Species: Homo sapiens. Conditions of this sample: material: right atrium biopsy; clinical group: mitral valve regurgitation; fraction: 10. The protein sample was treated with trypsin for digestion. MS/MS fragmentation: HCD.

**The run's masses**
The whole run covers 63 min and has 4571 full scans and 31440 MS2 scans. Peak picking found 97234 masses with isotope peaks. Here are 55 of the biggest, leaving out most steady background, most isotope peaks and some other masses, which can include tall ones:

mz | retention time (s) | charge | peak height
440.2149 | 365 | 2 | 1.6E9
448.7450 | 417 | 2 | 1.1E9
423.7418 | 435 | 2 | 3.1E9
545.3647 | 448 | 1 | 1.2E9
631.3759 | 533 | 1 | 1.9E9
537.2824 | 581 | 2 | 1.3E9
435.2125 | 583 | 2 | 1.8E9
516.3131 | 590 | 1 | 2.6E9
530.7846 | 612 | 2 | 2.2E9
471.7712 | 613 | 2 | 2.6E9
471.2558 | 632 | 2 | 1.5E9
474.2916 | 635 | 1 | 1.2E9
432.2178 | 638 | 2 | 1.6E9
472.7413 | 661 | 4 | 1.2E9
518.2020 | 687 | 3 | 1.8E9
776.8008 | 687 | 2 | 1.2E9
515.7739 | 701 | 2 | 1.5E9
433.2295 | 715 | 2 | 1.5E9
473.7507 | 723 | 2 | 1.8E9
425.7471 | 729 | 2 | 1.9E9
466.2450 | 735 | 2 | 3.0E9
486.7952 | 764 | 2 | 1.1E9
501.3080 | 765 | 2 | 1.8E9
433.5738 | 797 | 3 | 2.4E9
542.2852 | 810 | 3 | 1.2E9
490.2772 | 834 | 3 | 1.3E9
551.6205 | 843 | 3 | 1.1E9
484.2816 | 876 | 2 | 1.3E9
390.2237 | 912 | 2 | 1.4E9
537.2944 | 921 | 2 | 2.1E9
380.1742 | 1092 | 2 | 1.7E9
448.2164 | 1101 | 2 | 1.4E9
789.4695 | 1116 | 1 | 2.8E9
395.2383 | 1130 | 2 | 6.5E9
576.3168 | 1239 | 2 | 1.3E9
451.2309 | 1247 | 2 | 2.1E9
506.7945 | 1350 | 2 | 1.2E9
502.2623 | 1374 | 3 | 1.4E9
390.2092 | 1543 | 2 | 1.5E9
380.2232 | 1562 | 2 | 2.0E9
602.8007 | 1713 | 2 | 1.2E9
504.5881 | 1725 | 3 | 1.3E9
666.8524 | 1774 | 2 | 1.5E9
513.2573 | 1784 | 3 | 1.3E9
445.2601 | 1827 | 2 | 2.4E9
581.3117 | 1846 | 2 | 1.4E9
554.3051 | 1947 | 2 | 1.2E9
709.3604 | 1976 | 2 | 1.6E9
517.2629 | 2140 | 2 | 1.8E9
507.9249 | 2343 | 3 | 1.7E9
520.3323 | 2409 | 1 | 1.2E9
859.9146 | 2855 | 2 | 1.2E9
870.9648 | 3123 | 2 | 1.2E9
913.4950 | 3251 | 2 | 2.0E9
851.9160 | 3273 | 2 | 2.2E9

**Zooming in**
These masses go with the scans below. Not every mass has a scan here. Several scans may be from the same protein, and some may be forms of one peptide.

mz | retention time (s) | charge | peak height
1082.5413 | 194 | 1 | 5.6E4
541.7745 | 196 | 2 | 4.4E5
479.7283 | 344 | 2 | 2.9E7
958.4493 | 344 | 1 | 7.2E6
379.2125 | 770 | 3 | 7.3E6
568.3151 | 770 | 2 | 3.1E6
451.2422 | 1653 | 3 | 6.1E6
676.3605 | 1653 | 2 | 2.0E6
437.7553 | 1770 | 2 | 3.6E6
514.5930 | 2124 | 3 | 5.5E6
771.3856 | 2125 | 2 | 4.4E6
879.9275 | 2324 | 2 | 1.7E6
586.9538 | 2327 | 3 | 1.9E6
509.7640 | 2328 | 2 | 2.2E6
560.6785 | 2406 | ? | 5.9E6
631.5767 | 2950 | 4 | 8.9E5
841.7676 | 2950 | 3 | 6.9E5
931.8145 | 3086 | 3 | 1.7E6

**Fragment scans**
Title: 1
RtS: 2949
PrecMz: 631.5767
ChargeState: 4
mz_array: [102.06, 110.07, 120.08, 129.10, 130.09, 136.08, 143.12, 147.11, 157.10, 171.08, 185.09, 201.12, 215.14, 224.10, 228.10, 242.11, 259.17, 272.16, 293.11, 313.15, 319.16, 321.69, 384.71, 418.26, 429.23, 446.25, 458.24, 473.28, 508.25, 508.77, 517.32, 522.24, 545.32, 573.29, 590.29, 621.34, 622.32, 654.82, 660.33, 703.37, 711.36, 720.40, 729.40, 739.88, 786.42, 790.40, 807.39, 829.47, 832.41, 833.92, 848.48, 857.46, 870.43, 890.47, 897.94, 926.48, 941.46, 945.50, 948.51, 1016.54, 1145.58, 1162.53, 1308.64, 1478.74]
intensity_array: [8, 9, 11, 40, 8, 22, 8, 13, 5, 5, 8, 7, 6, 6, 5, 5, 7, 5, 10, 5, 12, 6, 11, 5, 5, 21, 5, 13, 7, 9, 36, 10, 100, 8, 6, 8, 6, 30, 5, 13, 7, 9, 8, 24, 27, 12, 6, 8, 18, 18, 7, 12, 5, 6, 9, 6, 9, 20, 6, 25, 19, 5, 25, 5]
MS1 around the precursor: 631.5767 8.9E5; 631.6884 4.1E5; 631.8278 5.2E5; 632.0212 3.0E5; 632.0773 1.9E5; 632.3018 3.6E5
Ions assigned: 102.06 = immonium E; 120.08 = immonium F; 129.10 = y1-H2O; 130.09 = y1-NH3; 136.08 = immonium Y; 147.11 = y1; 157.10 = internal PS-CO; 185.09 = internal PS; 224.10 = internal PSG-H2O; 242.11 = internal PSG; 272.16 = internal TGI; 293.11 = internal YE; 313.15 = internal PSGA; 319.16 = y3; 321.69 = b6^2; 384.71 = b8-H2O^2; 418.26 = a4; 429.23 = b9^2; 446.25 = b4; 508.77 = y9^2; 517.32 = a5; 545.32 = b5; 573.29 = y10^2; 590.29 = y5; 654.82 = y11^2; 660.33 = y19^3; 703.37 = y6; 711.36 = y12^2; 729.40 = b7; 739.88 = y13^2; 786.42 = b8; 790.40 = y14^2; 829.47 = a9; 832.41 = y7; 833.92 = y15^2; 857.46 = b9; 897.94 = y17^2; 926.48 = b10-H2O; 941.46 = y18^2; 945.50 = y8; 1016.54 = y9; 1145.58 = y10; 1308.64 = y11; 1478.74 = y13
Putative IDs: {"FRAAVPSGASTGIYEALELRDGDK": 0.99}
Protein: Beta-enolase (ENO3, P13929) (or a close relative)

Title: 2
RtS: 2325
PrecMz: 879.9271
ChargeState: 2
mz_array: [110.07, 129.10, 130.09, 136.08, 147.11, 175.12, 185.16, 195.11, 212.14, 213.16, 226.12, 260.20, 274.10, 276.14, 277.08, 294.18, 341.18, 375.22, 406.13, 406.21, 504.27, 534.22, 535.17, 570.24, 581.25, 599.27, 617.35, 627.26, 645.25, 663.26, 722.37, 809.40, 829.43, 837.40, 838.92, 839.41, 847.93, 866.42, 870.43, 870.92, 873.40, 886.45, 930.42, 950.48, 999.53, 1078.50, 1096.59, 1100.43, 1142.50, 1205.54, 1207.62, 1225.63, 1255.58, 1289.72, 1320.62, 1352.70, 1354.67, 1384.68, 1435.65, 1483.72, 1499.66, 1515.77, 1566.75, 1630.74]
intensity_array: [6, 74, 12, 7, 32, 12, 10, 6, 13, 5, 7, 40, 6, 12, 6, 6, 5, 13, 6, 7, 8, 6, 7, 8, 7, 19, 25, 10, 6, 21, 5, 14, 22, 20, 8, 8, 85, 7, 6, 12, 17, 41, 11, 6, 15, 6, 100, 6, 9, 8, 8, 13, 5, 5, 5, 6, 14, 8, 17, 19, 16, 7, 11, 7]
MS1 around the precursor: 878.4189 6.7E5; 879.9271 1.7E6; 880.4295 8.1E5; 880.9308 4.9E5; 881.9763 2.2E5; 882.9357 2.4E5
Ions assigned: 129.10 = y1-H2O; 130.09 = y1-NH3; 147.11 = y1; 212.14 = b2-CH4SO; 260.20 = y2; 276.14 = b2; 277.08 = internal M[Oxidation]E; 341.18 = b3-CH4SO; 375.22 = y3; 406.13 = internal M[Oxidation]EE; 406.21 = y7-H2O^2; 504.27 = y4; 534.22 = b4; 535.17 = internal M[Oxidation]EEE; 570.24 = internal PDLED; 599.27 = b5-CH4SO; 617.35 = y5; 645.25 = b5-H2O; 663.26 = b5; 809.40 = b7-CH4SO; 829.43 = y7; 847.93 = parent-CH4SO^2; 866.42 = b8-CH4SO; 870.92 = parent-H2O^2; 873.40 = b7; 886.45 = y8; 930.42 = b8; 999.53 = y9; 1078.50 = b10-CH4SO; 1096.59 = y10; 1142.50 = b10; 1207.62 = y11-H2O; 1225.63 = y11; 1255.58 = b11; 1354.67 = y12; 1435.65 = b13-CH4SO; 1483.72 = y13; 1499.66 = b13; 1566.75 = y14-CH4SO; 1630.74 = y14
Putative IDs: {"KM[Oxidation]EEEPLGPDLEDLK": 0.99}
Protein: Dystrophin (DMD, P11532)

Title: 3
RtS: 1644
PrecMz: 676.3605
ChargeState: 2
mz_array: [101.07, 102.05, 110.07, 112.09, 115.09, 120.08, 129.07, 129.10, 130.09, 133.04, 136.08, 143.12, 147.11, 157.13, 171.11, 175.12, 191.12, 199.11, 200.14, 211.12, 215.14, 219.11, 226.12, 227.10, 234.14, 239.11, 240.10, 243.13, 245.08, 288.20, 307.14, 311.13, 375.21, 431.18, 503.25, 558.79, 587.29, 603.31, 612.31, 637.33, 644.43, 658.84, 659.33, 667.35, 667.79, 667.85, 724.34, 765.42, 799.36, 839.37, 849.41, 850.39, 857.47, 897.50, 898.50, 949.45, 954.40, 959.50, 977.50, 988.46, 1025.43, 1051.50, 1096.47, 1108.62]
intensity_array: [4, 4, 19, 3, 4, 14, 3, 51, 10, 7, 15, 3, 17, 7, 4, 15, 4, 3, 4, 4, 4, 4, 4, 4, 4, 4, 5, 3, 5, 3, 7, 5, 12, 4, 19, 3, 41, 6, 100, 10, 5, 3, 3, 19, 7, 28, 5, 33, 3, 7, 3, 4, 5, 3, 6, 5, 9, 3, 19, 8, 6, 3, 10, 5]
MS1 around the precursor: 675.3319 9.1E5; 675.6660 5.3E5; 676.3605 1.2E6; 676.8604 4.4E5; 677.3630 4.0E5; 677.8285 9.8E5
Ions assigned: 112.09 = immonium R-NH3; 120.08 = immonium F; 129.10 = y1-H2O; 130.09 = y1-NH3; 147.11 = y1; 191.12 = a2; 219.11 = b2; 234.14 = y2; 375.21 = b3; 503.25 = b8^2; 558.79 = y9-NH3^2; 587.29 = b5; 603.31 = b10^2; 667.35 = parent-H2O^2; 667.85 = parent-NH3^2; 765.42 = y6; 959.50 = y8-H2O; 977.50 = y8; 988.46 = b8-NH3
Putative IDs: {"FARPDFRDISK": 0.99}
Protein: PRA1 family protein 3 (ARL6IP5, O75915)

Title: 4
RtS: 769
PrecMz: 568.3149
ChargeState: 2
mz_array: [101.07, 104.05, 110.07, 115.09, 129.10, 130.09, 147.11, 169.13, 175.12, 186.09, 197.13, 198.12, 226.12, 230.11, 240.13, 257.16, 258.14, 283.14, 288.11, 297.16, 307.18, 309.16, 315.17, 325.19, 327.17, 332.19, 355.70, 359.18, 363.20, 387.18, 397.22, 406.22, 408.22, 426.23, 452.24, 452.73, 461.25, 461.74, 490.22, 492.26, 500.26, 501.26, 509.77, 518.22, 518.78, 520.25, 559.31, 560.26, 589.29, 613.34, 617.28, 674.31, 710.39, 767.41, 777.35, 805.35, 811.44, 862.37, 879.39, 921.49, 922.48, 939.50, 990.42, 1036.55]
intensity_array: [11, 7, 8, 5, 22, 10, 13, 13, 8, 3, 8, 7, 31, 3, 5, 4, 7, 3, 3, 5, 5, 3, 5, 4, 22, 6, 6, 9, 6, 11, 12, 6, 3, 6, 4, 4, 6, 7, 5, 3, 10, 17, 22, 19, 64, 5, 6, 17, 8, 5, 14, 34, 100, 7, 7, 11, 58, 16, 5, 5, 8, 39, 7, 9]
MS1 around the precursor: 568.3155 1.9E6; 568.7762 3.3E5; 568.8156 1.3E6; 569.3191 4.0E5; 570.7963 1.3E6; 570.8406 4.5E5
Ions assigned: 101.07 = immonium Q; 110.07 = immonium H; 169.13 = a2; 175.12 = y1; 197.13 = b2; 198.12 = internal PQ-CO; 226.12 = internal PQ; 230.11 = internal QT; 307.18 = y5^2; 309.16 = internal PQT-H2O; 325.19 = b3; 327.17 = internal PQT; 355.70 = y6^2; 363.20 = y3; 397.22 = y7-H2O^2; 406.22 = y7^2; 408.22 = b4-H2O; 426.23 = b4; 461.25 = y8-H2O^2; 461.74 = y8-NH3^2; 500.26 = y4; 509.77 = y9-H2O^2; 518.78 = y9^2; 559.31 = parent-H2O^2; 613.34 = y5; 710.39 = y6; 811.44 = y7; 921.49 = y8-H2O; 922.48 = y8-NH3; 939.50 = y8; 1036.55 = y9
Putative IDs: {"VPQTPLHTSR": 0.99}
Protein: MAP kinase-activated protein kinase 2 (MAPKAPK2, P49137)

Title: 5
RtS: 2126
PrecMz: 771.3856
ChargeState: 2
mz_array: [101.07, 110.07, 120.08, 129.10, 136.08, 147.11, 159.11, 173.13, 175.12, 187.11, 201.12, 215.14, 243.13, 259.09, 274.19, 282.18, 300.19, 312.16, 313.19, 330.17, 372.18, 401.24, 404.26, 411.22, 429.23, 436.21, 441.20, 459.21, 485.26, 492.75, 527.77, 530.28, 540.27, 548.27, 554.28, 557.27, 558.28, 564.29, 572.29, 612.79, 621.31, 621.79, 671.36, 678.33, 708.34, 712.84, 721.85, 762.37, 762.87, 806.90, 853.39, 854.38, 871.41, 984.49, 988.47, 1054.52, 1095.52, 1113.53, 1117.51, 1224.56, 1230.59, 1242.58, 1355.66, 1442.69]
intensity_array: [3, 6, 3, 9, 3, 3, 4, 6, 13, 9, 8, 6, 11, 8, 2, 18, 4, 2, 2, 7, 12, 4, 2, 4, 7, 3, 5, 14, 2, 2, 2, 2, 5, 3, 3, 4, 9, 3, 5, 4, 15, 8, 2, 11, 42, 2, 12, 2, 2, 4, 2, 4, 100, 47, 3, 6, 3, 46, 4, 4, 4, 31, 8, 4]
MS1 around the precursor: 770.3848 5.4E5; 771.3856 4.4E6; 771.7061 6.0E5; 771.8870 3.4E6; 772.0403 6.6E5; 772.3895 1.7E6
Ions assigned: 136.08 = immonium Y; 159.11 = a2; 173.13 = internal SL-CO; 175.12 = y1; 187.11 = b2; 201.12 = internal SL; 215.14 = internal LE-CO; 243.13 = internal LE; 259.09 = internal EE; 282.18 = b3-H2O; 300.19 = b3; 312.16 = internal SLE-H2O; 330.17 = internal SLE; 372.18 = internal LEE; 401.24 = a4; 404.26 = y3; 411.22 = b4-H2O; 429.23 = b4; 436.21 = y7^2; 459.21 = internal SLEE; 485.26 = internal LEEI; 492.75 = y8^2; 530.28 = a5; 540.27 = b5-H2O; 548.27 = y9-H2O^2; 557.27 = y9^2; 558.28 = b5; 564.29 = y4; 612.79 = y10-H2O^2; 621.31 = y5; 621.79 = y10^2; 671.36 = b6; 678.33 = y11^2; 708.34 = y6; 712.84 = y12-H2O^2; 721.85 = y12^2; 762.37 = parent-H2O^2; 762.87 = parent-NH3^2; 853.39 = y7-H2O; 854.38 = y7-NH3; 871.41 = y7; 984.49 = y8; 1095.52 = y9-H2O; 1113.53 = y9; 1224.56 = y10-H2O; 1242.58 = y10; 1355.66 = y11; 1442.69 = y12
Putative IDs: {"VSLEEIYSGC[Carbamidomethyl]TKR": 0.99}
Protein: DnaJ homolog subfamily B member 4 (DNAJB4, Q9UDY4)

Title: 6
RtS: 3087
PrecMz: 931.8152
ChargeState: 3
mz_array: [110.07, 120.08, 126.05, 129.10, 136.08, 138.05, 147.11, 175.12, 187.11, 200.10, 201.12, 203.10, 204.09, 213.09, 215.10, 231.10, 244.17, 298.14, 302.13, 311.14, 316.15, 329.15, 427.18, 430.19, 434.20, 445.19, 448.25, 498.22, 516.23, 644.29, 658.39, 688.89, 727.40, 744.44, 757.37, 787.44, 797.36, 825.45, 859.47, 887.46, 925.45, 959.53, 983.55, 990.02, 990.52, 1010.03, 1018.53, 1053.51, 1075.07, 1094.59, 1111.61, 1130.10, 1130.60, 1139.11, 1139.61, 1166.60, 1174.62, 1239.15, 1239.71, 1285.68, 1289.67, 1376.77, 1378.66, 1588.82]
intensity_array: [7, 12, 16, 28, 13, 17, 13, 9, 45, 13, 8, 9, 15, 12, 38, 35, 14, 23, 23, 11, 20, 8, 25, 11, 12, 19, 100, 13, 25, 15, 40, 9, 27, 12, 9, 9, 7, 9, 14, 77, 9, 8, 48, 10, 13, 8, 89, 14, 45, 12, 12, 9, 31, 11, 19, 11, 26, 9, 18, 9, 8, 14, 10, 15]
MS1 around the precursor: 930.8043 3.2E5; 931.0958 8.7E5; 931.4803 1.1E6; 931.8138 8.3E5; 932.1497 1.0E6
Ions assigned: 110.07 = immonium H; 120.08 = immonium F; 129.10 = y1-H2O; 147.11 = y1; 187.11 = a2; 200.10 = internal AQ; 201.12 = internal VT; 203.10 = internal TE-CO; 213.09 = internal TE-H2O; 215.10 = b2; 231.10 = internal TE; 298.14 = b3-H2O; 302.13 = internal TEA; 311.14 = internal EAQ-H2O; 316.15 = b3; 329.15 = internal EAQ; 427.18 = b4-H2O; 430.19 = internal TEAQ; 445.19 = b4; 448.25 = y4; 498.22 = b5-H2O; 516.23 = b5; 644.29 = b6; 658.39 = y6; 688.89 = y12^2; 757.37 = b7; 787.44 = y7; 825.45 = y14^2; 983.55 = y9; 990.02 = y17^2; 990.52 = y17^2+i; 1010.03 = y18-NH3^2; 1018.53 = y18^2; 1075.07 = y19^2; 1094.59 = y10-NH3; 1111.61 = y10; 1130.10 = y20-H2O^2; 1130.60 = y20-NH3^2; 1139.11 = y20^2; 1139.61 = y20^2+i; 1174.62 = y21^2; 1239.15 = y22^2; 1239.71 = y11; 1289.67 = y23^2; 1376.77 = y12
Putative IDs: {"DVTEAQIGDTLC[Carbamidomethyl]LHKQPVEPLPGFK as its M+1 isotope": 0.99}
Protein: Translation factor GUF1, mitochondrial (GUF1, Q8N442)

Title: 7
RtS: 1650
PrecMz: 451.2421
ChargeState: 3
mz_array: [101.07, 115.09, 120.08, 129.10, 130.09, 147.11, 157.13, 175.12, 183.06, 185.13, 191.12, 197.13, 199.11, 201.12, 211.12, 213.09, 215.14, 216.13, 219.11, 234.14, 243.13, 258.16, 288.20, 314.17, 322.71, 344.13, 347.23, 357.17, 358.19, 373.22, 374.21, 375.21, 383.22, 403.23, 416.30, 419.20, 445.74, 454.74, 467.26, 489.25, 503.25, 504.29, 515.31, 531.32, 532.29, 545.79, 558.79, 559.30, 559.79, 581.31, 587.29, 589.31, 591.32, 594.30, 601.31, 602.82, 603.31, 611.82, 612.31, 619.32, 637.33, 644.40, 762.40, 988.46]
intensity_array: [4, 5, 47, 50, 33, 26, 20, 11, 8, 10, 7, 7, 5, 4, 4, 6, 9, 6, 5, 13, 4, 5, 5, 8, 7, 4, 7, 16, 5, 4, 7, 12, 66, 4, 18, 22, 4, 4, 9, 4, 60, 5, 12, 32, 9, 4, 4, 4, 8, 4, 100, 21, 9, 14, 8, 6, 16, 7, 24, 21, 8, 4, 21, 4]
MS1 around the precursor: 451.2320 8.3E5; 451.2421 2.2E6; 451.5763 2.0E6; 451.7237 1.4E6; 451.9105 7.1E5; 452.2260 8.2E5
The same neutral mass as scan 3, in a different charge state and at about the same time. The peaks in common include scan 3's b2, b3, b5, b8^2, b10^2, y1 and y2.
Ions assigned: 120.08 = immonium F; 129.10 = y1-H2O; 130.09 = y1-NH3; 147.11 = y1; 191.12 = a2; 201.12 = internal IS; 213.09 = internal PD; 216.13 = y2-H2O; 219.11 = b2; 234.14 = y2; 347.23 = y3; 358.19 = b3-NH3; 374.21 = y6-H2O^2; 375.21 = b3; 383.22 = y6^2; 419.20 = internal DFR; 445.74 = b7^2; 489.25 = y8^2; 503.25 = b8^2; 532.29 = internal FRDI; 558.79 = y9-NH3^2; 559.30 = a5; 559.79 = b9^2; 587.29 = b5; 594.30 = b10-H2O^2; 602.82 = y10^2; 603.31 = b10^2; 988.46 = b8-NH3
Putative IDs: {"FARPDFRDISK": 0.99}
Protein: PRA1 family protein 3 (ARL6IP5, O75915)

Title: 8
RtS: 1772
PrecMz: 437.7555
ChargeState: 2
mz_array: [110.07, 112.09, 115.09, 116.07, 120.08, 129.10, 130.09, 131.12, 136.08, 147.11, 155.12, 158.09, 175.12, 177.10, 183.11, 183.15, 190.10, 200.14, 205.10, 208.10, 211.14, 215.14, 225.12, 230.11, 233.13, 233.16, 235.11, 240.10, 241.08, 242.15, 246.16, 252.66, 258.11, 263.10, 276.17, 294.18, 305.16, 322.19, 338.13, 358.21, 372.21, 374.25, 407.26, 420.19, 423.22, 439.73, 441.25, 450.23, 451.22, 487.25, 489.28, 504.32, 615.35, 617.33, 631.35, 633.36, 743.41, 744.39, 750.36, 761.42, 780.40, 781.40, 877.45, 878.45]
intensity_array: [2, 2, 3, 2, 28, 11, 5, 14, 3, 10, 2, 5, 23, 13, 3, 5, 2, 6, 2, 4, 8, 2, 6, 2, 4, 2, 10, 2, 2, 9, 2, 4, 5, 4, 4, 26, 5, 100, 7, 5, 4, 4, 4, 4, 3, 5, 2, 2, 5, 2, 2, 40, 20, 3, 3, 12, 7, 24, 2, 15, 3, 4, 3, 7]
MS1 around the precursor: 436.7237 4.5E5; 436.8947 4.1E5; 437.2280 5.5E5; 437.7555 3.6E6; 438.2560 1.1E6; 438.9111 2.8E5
Ions assigned: 120.08 = immonium F; 129.10 = y1-H2O; 130.09 = y1-NH3; 147.11 = y1; 183.15 = internal PL-CO; 211.14 = internal PL; 225.12 = b2-NH3; 230.11 = internal QE-CO; 240.10 = internal QE-H2O; 242.15 = b2; 252.66 = y4^2; 258.11 = internal QE; 276.17 = y2-H2O; 294.18 = y2; 358.21 = internal PLF; 372.21 = y6-H2O^2; 407.26 = y3; 450.23 = b4-H2O; 451.22 = b4-NH3; 487.25 = internal EPLF; 504.32 = y4; 615.35 = y5-H2O; 633.36 = y5; 743.41 = y6-H2O; 744.39 = y6-NH3; 761.42 = y6
Putative IDs: {"IQEPLFK": 0.99}
Protein: Serine/threonine-protein phosphatase 2A 56 kDa regulatory subunit epsilon isoform (PPP2R5E, Q16537) (or a close relative)

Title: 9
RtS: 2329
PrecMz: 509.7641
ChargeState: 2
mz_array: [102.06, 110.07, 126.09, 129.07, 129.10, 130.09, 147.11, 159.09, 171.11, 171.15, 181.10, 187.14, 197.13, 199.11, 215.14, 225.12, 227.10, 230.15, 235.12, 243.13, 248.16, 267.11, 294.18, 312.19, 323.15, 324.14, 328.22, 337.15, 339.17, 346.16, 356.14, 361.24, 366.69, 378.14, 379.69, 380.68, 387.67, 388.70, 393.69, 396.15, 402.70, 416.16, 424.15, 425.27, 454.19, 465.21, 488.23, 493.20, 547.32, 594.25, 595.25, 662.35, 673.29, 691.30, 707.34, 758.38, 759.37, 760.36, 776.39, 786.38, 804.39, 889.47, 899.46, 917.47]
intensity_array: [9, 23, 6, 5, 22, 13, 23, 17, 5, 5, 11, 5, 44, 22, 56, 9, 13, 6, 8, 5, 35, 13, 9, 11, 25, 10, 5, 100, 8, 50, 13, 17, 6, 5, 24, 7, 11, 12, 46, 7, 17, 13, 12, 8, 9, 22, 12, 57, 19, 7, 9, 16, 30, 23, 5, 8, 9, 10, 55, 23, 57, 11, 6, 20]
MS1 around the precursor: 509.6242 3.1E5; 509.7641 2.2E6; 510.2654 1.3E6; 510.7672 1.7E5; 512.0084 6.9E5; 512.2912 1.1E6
Ions assigned: 102.06 = a1; 129.10 = y1-H2O; 130.09 = y1-NH3; 147.11 = y1; 159.09 = immonium W; 215.14 = a2; 225.12 = b2-H2O; 230.15 = y2-H2O; 243.13 = b2; 248.16 = y2; 339.17 = b3-H2O; 361.24 = y3; 379.69 = y6-H2O^2; 388.70 = y6^2; 416.16 = internal NDW; 454.19 = b4-H2O; 547.32 = y4; 662.35 = y5; 758.38 = y6-H2O; 759.37 = y6-NH3; 776.39 = y6; 889.47 = y7
Putative IDs: {"ELNDWLTK": 0.99}
Protein: Dystrophin (DMD, P11532)

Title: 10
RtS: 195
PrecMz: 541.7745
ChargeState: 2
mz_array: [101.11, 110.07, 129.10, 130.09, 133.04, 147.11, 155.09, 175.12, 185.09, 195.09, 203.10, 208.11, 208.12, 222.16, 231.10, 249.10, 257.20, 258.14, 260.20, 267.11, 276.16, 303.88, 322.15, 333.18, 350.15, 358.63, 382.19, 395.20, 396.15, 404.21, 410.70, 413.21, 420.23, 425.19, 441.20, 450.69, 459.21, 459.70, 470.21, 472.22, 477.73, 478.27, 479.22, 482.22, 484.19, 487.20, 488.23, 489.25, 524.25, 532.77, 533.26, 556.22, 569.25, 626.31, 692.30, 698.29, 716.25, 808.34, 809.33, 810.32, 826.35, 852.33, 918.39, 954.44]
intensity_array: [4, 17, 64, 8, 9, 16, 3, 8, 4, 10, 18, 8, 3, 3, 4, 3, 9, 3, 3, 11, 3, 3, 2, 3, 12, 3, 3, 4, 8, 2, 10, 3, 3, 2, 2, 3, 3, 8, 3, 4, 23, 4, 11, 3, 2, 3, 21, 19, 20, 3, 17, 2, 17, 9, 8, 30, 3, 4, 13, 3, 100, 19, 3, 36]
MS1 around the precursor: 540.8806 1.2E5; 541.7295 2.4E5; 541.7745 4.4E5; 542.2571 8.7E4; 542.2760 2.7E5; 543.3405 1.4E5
Ions assigned: 101.11 = a1; 133.04 = immonium C(cam); 175.12 = y1; 257.20 = b2; 477.73 = y7^2; 482.22 = y3; 532.77 = parent-H2O^2; 533.26 = parent-NH3^2; 569.25 = y4; 698.29 = y5; 808.34 = y6-H2O; 809.33 = y6-NH3; 826.35 = y6; 954.44 = y7
Putative IDs: {"KKQESFC[Carbamidomethyl]R": 0.99}
Protein: GRIP1-associated protein 1 (GRIPAP1, Q4V328)

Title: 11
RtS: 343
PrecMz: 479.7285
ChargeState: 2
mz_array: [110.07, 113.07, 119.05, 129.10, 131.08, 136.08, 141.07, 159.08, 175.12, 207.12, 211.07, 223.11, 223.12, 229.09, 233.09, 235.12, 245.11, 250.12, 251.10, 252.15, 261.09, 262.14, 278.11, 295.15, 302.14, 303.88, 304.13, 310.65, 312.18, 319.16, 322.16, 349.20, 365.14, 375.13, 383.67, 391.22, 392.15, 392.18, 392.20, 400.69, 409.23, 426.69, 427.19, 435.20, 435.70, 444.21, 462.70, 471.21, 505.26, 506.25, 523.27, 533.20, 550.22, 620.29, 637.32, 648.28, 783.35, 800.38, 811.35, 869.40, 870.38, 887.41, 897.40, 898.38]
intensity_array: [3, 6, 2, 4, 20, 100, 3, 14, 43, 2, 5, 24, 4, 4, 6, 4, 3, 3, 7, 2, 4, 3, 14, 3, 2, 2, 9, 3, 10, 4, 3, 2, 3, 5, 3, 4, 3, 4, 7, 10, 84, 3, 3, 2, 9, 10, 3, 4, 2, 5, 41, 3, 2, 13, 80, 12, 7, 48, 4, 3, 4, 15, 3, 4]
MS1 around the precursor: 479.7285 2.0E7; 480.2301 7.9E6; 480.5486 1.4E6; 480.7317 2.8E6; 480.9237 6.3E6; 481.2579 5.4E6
Ions assigned: 110.07 = immonium H; 131.08 = a2; 136.08 = immonium Y; 141.07 = b2-H2O; 159.08 = b2; 175.12 = y1; 207.12 = internal PH-CO; 223.11 = internal SY-CO; 229.09 = internal NN; 233.09 = internal SY-H2O; 235.12 = internal PH; 250.12 = internal YN-CO; 251.10 = internal SY; 262.14 = y4^2; 278.11 = internal YN; 295.15 = y2-NH3; 304.13 = b3-H2O; 310.65 = y5-NH3^2; 312.18 = y2; 319.16 = y5^2; 365.14 = internal SYN; 383.67 = b7-H2O^2; 391.22 = y3-H2O; 392.15 = internal YNN; 392.18 = y6-NH3^2; 392.20 = y3-NH3; 400.69 = y6^2; 409.23 = y3; 435.20 = y7-H2O^2; 435.70 = y7-NH3^2; 444.21 = y7^2; 471.21 = parent-NH3^2; 505.26 = y4-H2O; 506.25 = y4-NH3; 523.27 = y4; 533.20 = b5-NH3; 550.22 = b5; 620.29 = y5-NH3; 637.32 = y5; 783.35 = y6-NH3; 800.38 = y6; 869.40 = y7-H2O; 870.38 = y7-NH3; 887.41 = y7
Putative IDs: {"ASYNNPHR": 0.99}
Protein: UV excision repair protein RAD23 homolog A (RAD23A, P54725)

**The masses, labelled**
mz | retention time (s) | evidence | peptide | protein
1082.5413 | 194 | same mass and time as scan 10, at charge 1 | KKQESFC[Carbamidomethyl]R | GRIPAP1
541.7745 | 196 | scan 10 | KKQESFC[Carbamidomethyl]R | GRIPAP1
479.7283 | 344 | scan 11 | ASYNNPHR | RAD23A
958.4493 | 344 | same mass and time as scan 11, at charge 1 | ASYNNPHR | RAD23A
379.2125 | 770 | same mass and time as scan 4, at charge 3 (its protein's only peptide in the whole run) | VPQTPLHTSR | MAPKAPK2 (rests on one peptide)
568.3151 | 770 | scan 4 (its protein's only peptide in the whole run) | VPQTPLHTSR | MAPKAPK2 (rests on one peptide)
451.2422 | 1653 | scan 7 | FARPDFRDISK | ARL6IP5
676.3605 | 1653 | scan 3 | FARPDFRDISK | ARL6IP5
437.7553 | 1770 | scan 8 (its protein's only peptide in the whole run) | IQEPLFK | PPP2R5E (or a close relative) (rests on one peptide)
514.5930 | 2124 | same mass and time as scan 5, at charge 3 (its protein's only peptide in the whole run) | VSLEEIYSGC[Carbamidomethyl]TKR | DNAJB4 (rests on one peptide)
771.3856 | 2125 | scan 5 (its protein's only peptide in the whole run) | VSLEEIYSGC[Carbamidomethyl]TKR | DNAJB4 (rests on one peptide)
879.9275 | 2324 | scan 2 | KM[Oxidation]EEEPLGPDLEDLK | DMD
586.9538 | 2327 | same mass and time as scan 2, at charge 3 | KM[Oxidation]EEEPLGPDLEDLK | DMD
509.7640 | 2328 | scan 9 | ELNDWLTK | DMD
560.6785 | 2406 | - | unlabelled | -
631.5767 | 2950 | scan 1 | FRAAVPSGASTGIYEALELRDGDK | ENO3 (or a close relative)
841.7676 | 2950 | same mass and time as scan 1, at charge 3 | FRAAVPSGASTGIYEALELRDGDK | ENO3 (or a close relative)
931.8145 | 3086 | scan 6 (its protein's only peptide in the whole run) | DVTEAQIGDTLC[Carbamidomethyl]LHKQPVEPLPGFK as its M+1 isotope | GUF1 (rests on one peptide)

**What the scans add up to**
- Scans 2 and 9: 2 peptides of Dystrophin (DMD, P11532). These scans cover residues 459-466 and 473-487 of its 3685 residues.